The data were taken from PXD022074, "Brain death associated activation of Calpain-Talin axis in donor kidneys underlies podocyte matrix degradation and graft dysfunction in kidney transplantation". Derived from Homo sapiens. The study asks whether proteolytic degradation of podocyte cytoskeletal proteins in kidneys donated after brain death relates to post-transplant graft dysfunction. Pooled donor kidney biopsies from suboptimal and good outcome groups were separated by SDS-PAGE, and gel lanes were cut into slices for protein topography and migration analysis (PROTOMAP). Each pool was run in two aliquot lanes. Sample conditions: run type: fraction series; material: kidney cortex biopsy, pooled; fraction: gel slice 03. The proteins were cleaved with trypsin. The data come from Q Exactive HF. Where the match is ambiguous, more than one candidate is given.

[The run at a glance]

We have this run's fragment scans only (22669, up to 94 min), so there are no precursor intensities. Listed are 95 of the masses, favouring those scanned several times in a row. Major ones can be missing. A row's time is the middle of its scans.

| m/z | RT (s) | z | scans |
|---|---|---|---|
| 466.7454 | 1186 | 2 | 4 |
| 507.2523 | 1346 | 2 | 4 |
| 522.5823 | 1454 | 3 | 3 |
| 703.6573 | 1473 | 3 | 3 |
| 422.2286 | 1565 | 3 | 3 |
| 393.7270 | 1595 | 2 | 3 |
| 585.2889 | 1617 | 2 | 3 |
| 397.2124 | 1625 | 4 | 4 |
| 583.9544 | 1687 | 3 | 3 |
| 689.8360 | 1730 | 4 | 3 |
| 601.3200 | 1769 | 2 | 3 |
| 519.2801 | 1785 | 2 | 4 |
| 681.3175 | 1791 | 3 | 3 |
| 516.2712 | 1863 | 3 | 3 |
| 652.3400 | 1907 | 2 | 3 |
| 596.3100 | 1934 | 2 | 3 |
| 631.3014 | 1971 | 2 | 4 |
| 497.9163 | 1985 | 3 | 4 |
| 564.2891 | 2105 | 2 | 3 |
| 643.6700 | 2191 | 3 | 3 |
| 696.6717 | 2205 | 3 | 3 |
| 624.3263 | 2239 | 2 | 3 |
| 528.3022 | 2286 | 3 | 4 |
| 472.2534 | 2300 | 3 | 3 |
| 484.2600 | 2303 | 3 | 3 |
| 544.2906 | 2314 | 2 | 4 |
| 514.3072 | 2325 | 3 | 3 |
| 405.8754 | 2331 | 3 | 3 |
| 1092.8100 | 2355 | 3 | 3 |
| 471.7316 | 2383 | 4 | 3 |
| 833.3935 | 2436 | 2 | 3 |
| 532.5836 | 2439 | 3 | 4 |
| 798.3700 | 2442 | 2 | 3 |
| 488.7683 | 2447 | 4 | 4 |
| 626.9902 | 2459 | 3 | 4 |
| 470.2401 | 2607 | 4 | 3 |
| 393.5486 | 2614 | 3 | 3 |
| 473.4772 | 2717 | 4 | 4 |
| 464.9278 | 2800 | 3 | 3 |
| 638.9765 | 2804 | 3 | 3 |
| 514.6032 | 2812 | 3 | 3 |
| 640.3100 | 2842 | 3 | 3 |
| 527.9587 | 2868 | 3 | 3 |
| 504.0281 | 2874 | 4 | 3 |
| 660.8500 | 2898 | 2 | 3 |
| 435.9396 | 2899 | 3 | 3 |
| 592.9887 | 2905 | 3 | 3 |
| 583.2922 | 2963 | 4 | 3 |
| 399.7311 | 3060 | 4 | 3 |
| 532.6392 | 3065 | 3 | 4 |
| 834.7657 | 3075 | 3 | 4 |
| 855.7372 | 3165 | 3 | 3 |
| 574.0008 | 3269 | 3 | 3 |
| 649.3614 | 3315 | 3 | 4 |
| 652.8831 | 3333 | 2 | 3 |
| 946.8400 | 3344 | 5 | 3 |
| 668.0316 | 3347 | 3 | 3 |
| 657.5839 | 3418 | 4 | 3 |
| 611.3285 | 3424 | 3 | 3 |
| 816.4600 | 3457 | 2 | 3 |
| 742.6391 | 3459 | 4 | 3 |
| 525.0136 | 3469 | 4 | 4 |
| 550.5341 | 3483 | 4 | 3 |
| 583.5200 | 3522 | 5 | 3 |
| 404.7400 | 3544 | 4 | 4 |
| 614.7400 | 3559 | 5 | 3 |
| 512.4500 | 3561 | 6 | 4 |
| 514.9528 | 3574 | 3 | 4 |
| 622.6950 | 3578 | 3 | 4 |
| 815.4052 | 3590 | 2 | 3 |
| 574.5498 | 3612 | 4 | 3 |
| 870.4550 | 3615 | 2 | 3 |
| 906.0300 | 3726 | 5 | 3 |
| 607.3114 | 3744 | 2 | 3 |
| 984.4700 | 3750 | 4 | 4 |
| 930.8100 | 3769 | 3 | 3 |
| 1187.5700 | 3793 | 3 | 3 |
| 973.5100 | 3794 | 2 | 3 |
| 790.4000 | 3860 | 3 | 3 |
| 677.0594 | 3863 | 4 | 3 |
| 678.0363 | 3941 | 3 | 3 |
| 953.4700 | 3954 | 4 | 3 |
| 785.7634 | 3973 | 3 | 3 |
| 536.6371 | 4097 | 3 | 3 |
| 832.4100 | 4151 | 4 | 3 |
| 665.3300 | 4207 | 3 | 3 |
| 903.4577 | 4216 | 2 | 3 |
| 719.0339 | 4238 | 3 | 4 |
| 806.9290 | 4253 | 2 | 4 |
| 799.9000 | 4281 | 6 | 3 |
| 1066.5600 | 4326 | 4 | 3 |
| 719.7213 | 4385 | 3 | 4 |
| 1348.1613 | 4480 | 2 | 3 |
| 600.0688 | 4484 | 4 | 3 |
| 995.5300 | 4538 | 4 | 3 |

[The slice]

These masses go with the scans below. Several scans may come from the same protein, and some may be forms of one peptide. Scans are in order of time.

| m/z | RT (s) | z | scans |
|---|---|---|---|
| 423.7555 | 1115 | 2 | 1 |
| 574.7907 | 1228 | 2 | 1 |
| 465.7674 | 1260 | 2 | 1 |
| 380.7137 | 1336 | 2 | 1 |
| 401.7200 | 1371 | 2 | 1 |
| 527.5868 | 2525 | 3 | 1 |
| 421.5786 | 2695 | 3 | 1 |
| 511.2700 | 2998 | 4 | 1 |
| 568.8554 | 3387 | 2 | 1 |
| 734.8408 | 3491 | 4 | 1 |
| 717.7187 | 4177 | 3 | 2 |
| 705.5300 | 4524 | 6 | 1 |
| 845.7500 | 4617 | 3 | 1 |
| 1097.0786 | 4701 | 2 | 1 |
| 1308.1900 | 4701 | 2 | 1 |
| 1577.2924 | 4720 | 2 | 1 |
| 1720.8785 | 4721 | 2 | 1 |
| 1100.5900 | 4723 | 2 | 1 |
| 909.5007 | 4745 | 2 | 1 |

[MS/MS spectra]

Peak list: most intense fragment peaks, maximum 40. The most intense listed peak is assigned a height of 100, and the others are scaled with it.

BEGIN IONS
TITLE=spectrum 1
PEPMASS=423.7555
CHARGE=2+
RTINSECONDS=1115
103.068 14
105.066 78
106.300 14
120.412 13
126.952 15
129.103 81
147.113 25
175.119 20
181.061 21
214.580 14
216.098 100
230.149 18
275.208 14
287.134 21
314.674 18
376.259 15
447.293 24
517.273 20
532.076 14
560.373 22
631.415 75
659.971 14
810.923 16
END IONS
Assignment: SQAIATKK
Conf.: confident, 99%
From: Apolipoprotein B-100 (APOB, P04114)
Marked peaks:
y1	147.11
y2	275.21
y3	376.26
y4	447.29
y5	560.37
y6	631.42
b2	216.10
b3	287.13
y1-H2O	129.10
internal TK	230.15

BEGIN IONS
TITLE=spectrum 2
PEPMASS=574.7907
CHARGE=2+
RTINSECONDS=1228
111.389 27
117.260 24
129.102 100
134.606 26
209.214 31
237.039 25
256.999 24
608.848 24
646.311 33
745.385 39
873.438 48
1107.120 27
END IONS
Assignment: KM[+15.9949]QEINNQK
Conf.: probable, 90%
From: Kinesin-like protein KIF14 (KIF14, Q15058)
Marked peaks:
y6	745.39
y7	873.44
b5	646.31
y1-H2O	129.10

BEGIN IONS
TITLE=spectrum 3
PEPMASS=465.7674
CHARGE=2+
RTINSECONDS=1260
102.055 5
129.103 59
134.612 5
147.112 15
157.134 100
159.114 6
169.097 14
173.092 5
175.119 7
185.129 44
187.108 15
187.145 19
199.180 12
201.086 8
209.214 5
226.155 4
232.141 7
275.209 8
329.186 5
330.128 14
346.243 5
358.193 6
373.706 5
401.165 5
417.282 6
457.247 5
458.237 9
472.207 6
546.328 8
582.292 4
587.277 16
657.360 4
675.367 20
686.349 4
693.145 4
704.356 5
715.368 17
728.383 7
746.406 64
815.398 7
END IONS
Assignment: ALAEEAAKK
Conf.: confident, 99%
From: Laminin subunit gamma-1 (LAMC1, P11047)
Marked peaks:
y1	147.11
y2	275.21
y3	346.24
y4	417.28
y5	546.33
y6	675.37
y7	746.41
y7²⁺	373.71
b2	185.13
y1-H2O	129.10
y6-H2O	657.36
y6-H2O²⁺	329.19
y7-H2O	728.38
a2	157.13
precursor-NH3²⁺	457.25
internal AE-CO	173.09
internal AE	201.09
internal AEE	330.13
internal AEEA	401.17
imm(E)	102.06

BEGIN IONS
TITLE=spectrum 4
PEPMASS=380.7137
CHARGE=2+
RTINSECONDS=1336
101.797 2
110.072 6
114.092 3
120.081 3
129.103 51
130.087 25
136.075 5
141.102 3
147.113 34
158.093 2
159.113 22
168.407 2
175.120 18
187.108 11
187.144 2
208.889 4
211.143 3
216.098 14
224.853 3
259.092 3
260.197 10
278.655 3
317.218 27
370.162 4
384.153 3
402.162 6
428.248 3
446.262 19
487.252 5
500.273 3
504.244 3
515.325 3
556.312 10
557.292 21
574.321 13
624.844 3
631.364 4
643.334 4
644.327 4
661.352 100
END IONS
Assignment: VSQEGLK
Conf.: confident, 99%
From: Apolipoprotein B-100 (APOB, P04114)
Marked peaks:
y1	147.11
y2	260.20
y3	317.22
y4	446.26
y5	574.32
y6	661.35
b2	187.11
y1-H2O	129.10
y1-NH3	130.09
y4-H2O	428.25
y5-H2O	556.31
y5-NH3	557.29
y5-H2O²⁺	278.66
y6-NH3	644.33
a2	159.11
internal SQ	216.10
internal SQEG	402.16

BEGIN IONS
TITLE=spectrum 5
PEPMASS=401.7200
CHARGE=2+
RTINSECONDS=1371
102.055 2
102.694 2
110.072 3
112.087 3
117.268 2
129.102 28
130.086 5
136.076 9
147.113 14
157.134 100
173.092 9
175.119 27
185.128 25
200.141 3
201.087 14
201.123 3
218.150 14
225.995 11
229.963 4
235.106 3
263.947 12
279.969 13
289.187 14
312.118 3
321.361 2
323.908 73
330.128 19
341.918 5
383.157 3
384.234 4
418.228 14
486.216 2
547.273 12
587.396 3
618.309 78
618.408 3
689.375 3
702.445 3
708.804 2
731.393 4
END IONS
Compared with scan 3, the neutral mass is about 128.09 Da lighter. Shared peaks include scan 3's b2 and y1. Moved by the same mass: scan 3's y3 to 218.15 (y2 here), y4 to 289.19 (y3 here), y5 to 418.23 (y4 here), y6 to 547.27 (y5 here), y7 to 618.31 (y6 here).
Assignment: ALAEEAAK
Conf.: confident, 99%
From: Laminin subunit gamma-1 (LAMC1, P11047)
Marked peaks:
y1	147.11
y2	218.15
y3	289.19
y4	418.23
y5	547.27
y6	618.31
y7	731.39
b2	185.13
y1-H2O	129.10
y1-NH3	130.09
y2-H2O	200.14
y2-NH3	201.12
a2	157.13
internal AE-CO	173.09
internal AE	201.09
internal AEE-H2O	312.12
internal AEE	330.13
imm(E)	102.06

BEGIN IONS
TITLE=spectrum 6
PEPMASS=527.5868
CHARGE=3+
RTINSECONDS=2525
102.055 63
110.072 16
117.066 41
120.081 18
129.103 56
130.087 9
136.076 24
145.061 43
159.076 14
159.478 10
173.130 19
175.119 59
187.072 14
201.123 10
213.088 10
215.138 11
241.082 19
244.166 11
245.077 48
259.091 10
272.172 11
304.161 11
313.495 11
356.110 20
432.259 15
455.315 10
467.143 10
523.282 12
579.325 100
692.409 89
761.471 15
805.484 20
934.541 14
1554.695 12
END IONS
Assignment: SGEEDEEILFKER
Conf.: confident, 99%
From: E3 SUMO-protein ligase RanBP2 (RANBP2, P49792)
Marked peaks:
y1	175.12
y2	304.16
y3	432.26
y4	579.33
y5	692.41
y6	805.48
y7	934.54
b2	145.06
y8-H2O²⁺	523.28
a2	117.07
internal GE-CO	159.08
internal GE	187.07
internal EE-H2O	241.08
internal ED	245.08
internal EE	259.09
imm(E)	102.06
imm(F)	120.08

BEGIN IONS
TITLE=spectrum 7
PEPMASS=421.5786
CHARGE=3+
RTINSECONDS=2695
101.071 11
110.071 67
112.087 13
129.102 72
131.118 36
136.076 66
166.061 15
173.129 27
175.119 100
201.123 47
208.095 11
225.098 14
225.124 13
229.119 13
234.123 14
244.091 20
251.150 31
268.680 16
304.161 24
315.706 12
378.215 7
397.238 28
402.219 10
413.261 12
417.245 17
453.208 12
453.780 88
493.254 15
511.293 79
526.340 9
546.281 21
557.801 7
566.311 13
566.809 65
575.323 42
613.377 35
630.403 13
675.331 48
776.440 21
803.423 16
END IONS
Assignment: LQDLYSIVRR
Conf.: confident, 99%
From: Collagen alpha-1(XVIII) chain (COL18A1, P39060)
Marked peaks:
y1	175.12
y5	630.40
y5²⁺	315.71
y6²⁺	397.24
y7²⁺	453.78
y8²⁺	511.29
y9²⁺	575.32
y3-NH3	413.26
y5-NH3	613.38
y6-NH3	776.44
y9-NH3²⁺	566.81
b2-NH3	225.12
internal SI-CO	173.13
internal SI	201.12
internal DL	229.12
internal QD	244.09
imm(Q)	101.07
imm(R-NH3)	112.09
imm(Y)	136.08

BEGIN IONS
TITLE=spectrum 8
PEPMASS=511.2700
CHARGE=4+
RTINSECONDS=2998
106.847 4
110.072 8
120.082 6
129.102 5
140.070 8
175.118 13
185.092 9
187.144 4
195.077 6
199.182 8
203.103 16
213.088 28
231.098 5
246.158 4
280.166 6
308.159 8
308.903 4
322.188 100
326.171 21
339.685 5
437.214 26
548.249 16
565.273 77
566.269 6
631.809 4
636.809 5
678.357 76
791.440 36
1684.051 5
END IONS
Assignment: no confident match

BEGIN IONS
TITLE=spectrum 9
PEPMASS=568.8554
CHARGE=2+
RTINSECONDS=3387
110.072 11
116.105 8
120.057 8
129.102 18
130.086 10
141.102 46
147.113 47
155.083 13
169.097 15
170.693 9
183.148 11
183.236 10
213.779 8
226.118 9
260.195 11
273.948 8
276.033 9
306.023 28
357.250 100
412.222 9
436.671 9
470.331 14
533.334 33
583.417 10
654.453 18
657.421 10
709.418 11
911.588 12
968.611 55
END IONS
Assignment: APGSGLALLPLK
Conf.: confident, 99%
From: Epiplakin (EPPK1, P58107)
Marked peaks:
y1	147.11
y2	260.20
y3	357.25
y4	470.33
y5	583.42
y6	654.45
y9	911.59
y10	968.61
y11²⁺	533.33
b2	169.10
b3	226.12
y1-H2O	129.10
y1-NH3	130.09
a2	141.10
internal PG	155.08

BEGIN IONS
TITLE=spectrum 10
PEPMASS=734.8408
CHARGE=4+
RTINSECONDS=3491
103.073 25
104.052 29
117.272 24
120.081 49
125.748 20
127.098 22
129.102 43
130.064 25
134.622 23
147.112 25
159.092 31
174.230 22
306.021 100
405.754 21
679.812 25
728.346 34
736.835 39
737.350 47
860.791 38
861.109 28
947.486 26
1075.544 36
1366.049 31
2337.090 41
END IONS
Assignment: unassigned

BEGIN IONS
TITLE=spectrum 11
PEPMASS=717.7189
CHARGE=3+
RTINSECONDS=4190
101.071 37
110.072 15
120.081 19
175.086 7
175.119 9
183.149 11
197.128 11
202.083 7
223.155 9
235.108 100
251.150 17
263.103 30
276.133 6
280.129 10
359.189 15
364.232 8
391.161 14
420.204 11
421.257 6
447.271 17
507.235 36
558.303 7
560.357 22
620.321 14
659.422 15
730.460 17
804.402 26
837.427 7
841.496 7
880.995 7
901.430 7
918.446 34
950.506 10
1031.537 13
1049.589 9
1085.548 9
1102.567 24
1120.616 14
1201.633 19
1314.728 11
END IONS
Assignment: DFQPVLHLVALNSPLSGGMR
Conf.: confident, 99%
From: Collagen alpha-1(XVIII) chain (COL18A1, P39060)
Marked peaks:
y1	175.12
y4	420.20
y5	507.24
y6	620.32
y7²⁺	359.19
y8	804.40
y9	918.45
y10	1031.54
y11	1102.57
y12	1201.63
y13	1314.73
y17²⁺	881.00
b2	263.10
b3	391.16
b7	837.43
b8	950.51
b10	1120.62
y11-NH3	1085.55
a2	235.11
internal PV	197.13
internal NS	202.08
internal LH-CO	223.16
internal LH	251.15
internal FQ	276.13
internal LHL	364.23
internal HLVA	421.26
internal PVLH	447.27
internal PVLHL	560.36
internal PVLHLV	659.42
imm(Q)	101.07
imm(H)	110.07
imm(F)	120.08

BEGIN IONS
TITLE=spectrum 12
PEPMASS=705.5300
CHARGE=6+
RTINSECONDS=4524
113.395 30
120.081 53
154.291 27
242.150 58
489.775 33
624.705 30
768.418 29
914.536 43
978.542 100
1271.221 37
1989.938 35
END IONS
Assignment: AGLVSPELHEQLLVAEQAVTGHHDPFSGSQIPLFQAM[+15.9949]KK via the M+2 peak
Conf.: unlikely, 25%
Also possible: AGLVSPELHEQLLVAEQ[+0.9840]AVTGHHDPFSGSQIPLFQAM[+15.9949]KK via the M+1 peak (unlikely, 10%); AGLVSPELHEQLLVAEQAVTGHHDPFSGSQ[+0.9840]IPLFQAM[+15.9949]KK via the M+1 peak (unlikely, 10%); AGLVSPELHEQ[+0.9840]LLVAEQAVTGHHDPFSGSQIPLFQAM[+15.9949]KK via the M+1 peak (unlikely, 10%)
Either deamidation, or the instrument picked a heavier isotope.
From: Epiplakin (EPPK1, P58107), if the peptide is right
Marked peaks, taking the likeliest candidate:
y6	768.42
y8	978.54
y8²⁺	489.78
b3	242.15
imm(F)	120.08

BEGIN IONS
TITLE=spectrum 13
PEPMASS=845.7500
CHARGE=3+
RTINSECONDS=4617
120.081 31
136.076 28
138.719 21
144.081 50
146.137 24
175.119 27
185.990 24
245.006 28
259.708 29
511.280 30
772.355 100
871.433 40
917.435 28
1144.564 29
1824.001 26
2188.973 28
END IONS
Assignment: M[+15.9949]GKLEQVDVNLFC[+57.0215]LVATDFYR via the M+1 peak
Conf.: possible, 50%
Also possible: M[+15.9949]GKLEQVDVN[+0.9840]LFC[+57.0215]LVATDFYR (possible, 40%)
Either deamidation, or the instrument picked a heavier isotope.
From: Huntingtin (HTT, P42858)
Marked peaks, taking the likeliest candidate:
y1	175.12
y6	772.36
y7	871.43
y9	1144.56
b8	917.44
imm(F)	120.08
imm(Y)	136.08

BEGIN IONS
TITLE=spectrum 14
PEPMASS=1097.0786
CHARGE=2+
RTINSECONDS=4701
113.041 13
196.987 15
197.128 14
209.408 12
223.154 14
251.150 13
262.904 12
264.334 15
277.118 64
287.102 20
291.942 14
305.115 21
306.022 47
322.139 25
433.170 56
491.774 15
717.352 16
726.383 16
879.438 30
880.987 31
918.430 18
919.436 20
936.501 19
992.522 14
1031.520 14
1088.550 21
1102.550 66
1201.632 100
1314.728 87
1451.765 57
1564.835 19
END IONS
Assignment: [+42.0106]-DFQPVLHLVALNSPLSGGMR
Conf.: unlikely, 30%
From: Collagen alpha-1(XVIII) chain (COL18A1, P39060), if the peptide is right
Marked peaks:
y7	717.35
y9	918.43
y10	1031.52
y11	1102.55
y12	1201.63
y13	1314.73
y14	1451.77
y14²⁺	726.38
y15	1564.84
y17²⁺	880.99
b2	305.12
b3	433.17
b7	879.44
b8	992.52
y18-NH3²⁺	936.50
b2-H2O	287.10
a2	277.12
precursor-NH3²⁺	1088.55
internal PV	197.13
internal LH-CO	223.15
internal LH	251.15
y9 iso1	919.44

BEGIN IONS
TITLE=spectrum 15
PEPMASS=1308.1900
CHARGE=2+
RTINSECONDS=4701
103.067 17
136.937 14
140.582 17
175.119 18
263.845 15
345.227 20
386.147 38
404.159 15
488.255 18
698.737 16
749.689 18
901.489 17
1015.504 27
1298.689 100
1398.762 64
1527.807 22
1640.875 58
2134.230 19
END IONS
Assignment: SMGGAVSAAELLEVGILDEQAVQGLR via the M+2 peak
Conf.: possible, 45%
Also possible: SMGGAVSAAELLEVGILDEQAVQ[+0.9840]GLR via the M+1 peak (unlikely, 10%); SMGGAVSAAELLEVGILDEQ[+0.9840]AVQGLR via the M+1 peak (unlikely, 5%)
Either deamidation, or the instrument picked a heavier isotope.
From: Epiplakin (EPPK1, P58107), if the peptide is right
Marked peaks, taking the likeliest candidate:
y1	175.12
y3	345.23
y9	1015.50
y12	1298.69
b5	404.16
b5-H2O	386.15

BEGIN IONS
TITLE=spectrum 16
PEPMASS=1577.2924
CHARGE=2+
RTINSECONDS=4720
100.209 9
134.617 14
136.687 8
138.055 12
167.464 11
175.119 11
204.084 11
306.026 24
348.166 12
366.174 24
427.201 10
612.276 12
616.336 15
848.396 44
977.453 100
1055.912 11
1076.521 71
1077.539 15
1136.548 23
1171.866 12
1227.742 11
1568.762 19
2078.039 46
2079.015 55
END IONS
Assignment: [-17.0265]-QAMLGQVHEVPEGWLIFVAEQEELYVR
Conf.: probable, 90%
From: Collagen alpha-1(XVIII) chain (COL18A1, P39060)
Marked peaks:
y1	175.12
y9	1136.55
y17	2078.04
b4	427.20
b6	612.28
b8	848.40
b9	977.45
b10	1076.52
precursor-NH3²⁺	1568.76
internal VHE-H2O	348.17
internal VHE	366.17

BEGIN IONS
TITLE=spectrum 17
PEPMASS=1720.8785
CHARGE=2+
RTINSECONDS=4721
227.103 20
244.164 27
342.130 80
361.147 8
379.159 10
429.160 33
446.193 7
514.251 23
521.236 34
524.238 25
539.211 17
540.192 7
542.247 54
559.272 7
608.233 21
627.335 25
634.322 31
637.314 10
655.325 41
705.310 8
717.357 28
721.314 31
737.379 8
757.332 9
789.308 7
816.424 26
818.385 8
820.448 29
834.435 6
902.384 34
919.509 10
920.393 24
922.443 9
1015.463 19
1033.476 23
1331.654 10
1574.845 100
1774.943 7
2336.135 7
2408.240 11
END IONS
Assignment: YSQPEDSLIPFFEITVPESQLTVSQFTLPK
Conf.: probable, 90%
From: Apolipoprotein B-100 (APOB, P04114)
Marked peaks:
y2	244.16
y7	820.45
y8	919.51
y14	1574.85
y16	1774.94
y21	2408.24
b3	379.16
b8	920.39
b9	1033.48
b3-H2O	361.15
b7-H2O	789.31
b8-H2O	902.38
b9-H2O	1015.46
internal PED	342.13
internal PEDS	429.16
internal PFFE	521.24
internal PFFEI	634.32
internal PEDSLI	655.33

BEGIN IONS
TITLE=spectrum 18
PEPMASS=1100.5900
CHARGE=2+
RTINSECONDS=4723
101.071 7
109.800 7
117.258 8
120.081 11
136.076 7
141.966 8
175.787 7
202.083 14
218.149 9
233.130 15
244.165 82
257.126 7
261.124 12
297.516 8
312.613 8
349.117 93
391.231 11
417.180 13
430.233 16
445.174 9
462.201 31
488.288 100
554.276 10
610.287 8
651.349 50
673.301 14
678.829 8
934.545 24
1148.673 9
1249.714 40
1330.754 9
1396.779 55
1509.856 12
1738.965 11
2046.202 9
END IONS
Assignment: SNM[+15.9949]IQTIFTTIGLLYPFPK
Conf.: confident, 99%
From: Tenascin (TNC, P24821)
Marked peaks:
y2	244.17
y3	391.23
y4	488.29
y5	651.35
y8	934.55
y10	1148.67
y11	1249.71
y12	1396.78
y13	1509.86
y15	1738.97
b2	202.08
b3	349.12
b4	462.20
b4-NH3	445.17
b6-H2O	673.30
internal M[+15.9949]I-CO	233.13
internal M[+15.9949]I	261.12
imm(Q)	101.07
imm(F)	120.08
imm(Y)	136.08

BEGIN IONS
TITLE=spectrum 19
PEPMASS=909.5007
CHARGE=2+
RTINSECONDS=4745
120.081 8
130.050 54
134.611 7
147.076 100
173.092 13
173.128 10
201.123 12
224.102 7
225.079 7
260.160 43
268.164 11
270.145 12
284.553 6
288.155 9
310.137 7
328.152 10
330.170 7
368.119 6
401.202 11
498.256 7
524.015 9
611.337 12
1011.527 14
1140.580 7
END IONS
Assignment: ATLDPETGLLFLSLSLQ
Conf.: probable, 90%
From: Epiplakin (EPPK1, P58107)
Marked peaks:
y1	147.08
y2	260.16
b2	173.09
b4	401.20
b5	498.26
b10	1011.53
y1-NH3	130.05
b3-H2O	268.16
internal LS-CO	173.13
internal LS	201.12
internal SLS-H2O	270.15
internal SLS	288.16
internal PET-H2O	310.14
internal PET	328.15
internal PETGLL	611.34
imm(F)	120.08

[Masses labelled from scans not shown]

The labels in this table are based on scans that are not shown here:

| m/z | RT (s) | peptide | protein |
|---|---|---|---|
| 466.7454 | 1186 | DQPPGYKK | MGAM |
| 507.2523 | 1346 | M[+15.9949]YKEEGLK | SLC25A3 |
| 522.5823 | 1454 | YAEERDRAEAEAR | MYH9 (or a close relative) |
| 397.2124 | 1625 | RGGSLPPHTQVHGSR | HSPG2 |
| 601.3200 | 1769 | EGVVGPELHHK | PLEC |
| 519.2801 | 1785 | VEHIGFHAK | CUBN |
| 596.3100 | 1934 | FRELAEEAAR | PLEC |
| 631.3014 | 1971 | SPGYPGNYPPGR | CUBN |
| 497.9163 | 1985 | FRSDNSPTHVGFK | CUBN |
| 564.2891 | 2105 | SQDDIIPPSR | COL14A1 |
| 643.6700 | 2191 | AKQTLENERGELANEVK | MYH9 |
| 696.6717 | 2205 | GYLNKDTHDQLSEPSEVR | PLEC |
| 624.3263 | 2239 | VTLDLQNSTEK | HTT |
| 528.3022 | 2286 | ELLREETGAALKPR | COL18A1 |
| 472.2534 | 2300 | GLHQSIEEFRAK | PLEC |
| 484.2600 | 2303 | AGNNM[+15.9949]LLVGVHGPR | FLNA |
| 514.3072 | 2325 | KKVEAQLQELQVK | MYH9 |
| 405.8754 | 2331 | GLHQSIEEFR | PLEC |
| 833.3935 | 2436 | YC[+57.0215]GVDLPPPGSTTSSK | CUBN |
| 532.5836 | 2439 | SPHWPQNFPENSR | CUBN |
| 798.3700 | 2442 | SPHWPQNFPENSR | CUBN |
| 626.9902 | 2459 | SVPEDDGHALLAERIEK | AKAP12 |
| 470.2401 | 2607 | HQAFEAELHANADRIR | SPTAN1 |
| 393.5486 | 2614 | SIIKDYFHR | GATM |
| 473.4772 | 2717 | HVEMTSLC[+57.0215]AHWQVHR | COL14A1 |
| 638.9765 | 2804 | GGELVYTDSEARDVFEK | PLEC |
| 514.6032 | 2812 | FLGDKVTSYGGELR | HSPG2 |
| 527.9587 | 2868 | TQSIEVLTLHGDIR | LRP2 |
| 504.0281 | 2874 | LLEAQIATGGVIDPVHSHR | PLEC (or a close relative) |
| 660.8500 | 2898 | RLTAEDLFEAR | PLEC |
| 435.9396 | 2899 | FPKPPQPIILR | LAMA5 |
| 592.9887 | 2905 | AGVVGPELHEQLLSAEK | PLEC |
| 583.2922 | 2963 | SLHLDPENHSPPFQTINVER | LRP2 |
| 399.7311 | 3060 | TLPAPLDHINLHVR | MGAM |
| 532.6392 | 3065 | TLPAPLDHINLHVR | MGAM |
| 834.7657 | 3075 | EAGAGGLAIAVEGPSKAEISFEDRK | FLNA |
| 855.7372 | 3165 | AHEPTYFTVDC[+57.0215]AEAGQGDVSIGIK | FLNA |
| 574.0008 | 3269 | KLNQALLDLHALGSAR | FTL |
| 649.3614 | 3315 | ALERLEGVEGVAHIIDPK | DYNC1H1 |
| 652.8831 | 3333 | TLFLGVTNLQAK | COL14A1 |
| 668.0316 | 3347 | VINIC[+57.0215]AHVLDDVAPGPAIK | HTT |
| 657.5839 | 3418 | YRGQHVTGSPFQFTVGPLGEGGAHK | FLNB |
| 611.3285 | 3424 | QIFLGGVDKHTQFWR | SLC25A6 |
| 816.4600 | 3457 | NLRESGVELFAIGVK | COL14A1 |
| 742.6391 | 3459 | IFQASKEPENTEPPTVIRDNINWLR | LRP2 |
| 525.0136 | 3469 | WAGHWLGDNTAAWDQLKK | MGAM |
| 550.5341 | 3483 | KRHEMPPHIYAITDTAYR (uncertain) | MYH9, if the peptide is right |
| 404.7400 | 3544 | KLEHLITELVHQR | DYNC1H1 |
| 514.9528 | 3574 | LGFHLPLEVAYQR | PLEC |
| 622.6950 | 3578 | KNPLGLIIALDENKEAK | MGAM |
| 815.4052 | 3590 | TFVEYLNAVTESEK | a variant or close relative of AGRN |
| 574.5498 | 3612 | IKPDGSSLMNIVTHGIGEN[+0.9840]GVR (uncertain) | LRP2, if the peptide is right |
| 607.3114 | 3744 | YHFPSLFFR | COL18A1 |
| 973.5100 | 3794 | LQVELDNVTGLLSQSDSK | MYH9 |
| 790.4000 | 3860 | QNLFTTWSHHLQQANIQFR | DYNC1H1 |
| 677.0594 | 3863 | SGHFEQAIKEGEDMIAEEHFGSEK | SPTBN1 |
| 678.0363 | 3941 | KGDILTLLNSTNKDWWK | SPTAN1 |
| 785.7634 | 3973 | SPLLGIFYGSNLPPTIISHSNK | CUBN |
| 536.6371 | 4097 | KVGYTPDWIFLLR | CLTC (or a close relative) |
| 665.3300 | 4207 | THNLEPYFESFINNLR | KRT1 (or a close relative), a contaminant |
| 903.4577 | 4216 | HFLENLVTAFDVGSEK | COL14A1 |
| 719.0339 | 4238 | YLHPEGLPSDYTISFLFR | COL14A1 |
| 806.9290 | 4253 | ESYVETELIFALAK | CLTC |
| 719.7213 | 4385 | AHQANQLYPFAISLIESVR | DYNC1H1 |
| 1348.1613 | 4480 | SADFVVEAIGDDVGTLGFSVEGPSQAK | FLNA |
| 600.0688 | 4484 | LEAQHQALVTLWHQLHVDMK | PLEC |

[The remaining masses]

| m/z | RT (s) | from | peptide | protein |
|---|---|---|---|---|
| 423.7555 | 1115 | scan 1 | SQAIATKK | APOB |
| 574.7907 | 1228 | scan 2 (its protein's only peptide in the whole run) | KM[+15.9949]QEINNQK | KIF14 (rests on one peptide) |
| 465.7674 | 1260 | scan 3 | ALAEEAAKK | LAMC1 |
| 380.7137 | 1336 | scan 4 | VSQEGLK | APOB |
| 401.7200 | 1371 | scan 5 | ALAEEAAK | LAMC1 |
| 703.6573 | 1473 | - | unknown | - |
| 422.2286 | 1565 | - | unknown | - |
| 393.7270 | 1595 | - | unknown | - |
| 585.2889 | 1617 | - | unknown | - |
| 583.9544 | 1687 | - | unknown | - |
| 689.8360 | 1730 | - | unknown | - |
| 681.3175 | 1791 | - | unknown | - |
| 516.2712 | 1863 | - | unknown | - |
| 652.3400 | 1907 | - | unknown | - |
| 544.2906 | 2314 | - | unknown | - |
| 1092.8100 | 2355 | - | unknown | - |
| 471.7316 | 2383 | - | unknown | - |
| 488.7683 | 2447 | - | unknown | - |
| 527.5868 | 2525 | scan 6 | SGEEDEEILFKER | RANBP2 |
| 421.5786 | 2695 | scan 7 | LQDLYSIVRR | COL18A1 |
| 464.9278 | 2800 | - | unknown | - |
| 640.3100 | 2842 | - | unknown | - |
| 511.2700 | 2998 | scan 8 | unknown | - |
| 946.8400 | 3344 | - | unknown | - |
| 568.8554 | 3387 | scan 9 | APGSGLALLPLK | EPPK1 |
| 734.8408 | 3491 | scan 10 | unknown | - |
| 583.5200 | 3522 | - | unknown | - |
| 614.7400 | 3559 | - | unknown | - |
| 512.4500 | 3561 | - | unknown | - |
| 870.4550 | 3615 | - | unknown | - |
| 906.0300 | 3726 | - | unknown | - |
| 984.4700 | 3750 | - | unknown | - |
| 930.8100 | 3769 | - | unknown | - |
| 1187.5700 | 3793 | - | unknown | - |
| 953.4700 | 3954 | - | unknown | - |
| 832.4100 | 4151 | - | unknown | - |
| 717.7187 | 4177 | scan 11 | DFQPVLHLVALNSPLSGGMR | COL18A1 |
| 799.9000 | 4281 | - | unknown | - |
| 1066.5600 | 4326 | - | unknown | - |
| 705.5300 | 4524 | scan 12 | AGLVSPELHEQLLVAEQAVTGHHDPFSGSQIPLFQAM[+15.9949]KK via the M+2 peak (only a guess) | EPPK1, if the peptide is right |
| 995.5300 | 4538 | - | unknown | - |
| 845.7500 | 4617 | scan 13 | M[+15.9949]GKLEQVDVNLFC[+57.0215]LVATDFYR via the M+1 peak (uncertain) | HTT |
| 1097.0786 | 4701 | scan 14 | [+42.0106]-DFQPVLHLVALNSPLSGGMR (only a guess) | COL18A1, if the peptide is right |
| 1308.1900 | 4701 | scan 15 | SMGGAVSAAELLEVGILDEQAVQGLR via the M+2 peak (only a guess) | EPPK1, if the peptide is right |
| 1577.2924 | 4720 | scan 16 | [-17.0265]-QAMLGQVHEVPEGWLIFVAEQEELYVR | COL18A1 |
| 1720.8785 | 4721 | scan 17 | YSQPEDSLIPFFEITVPESQLTVSQFTLPK | APOB |
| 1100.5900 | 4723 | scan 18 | SNM[+15.9949]IQTIFTTIGLLYPFPK | TNC |
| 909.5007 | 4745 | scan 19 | ATLDPETGLLFLSLSLQ | EPPK1 |

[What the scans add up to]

- Scans 1, 4 and 17: 3 peptides of Apolipoprotein B-100 (APOB, P04114). These scans cover residues 1731-1737, 3800-3829 and 4479-4486 of its 4563 residues.
- Scans 3 and 5: 2 peptides of Laminin subunit gamma-1 (LAMC1, P11047). These scans cover residues 1347-1355 of its 1609 residues.
- Scans 7, 11 and 16: 3 peptides of Collagen alpha-1(XVIII) chain (COL18A1, P39060). These scans cover residues 1452-1478, 1576-1595 and 1625-1634 of its 1754 residues. Scan 14 may belong here too.
- Scans 9 and 19: 2 peptides of Epiplakin (EPPK1, P58107). These scans cover residues 221-232 and 5072-5088 of its 5088 residues. Scans 12 and 15 may belong here too.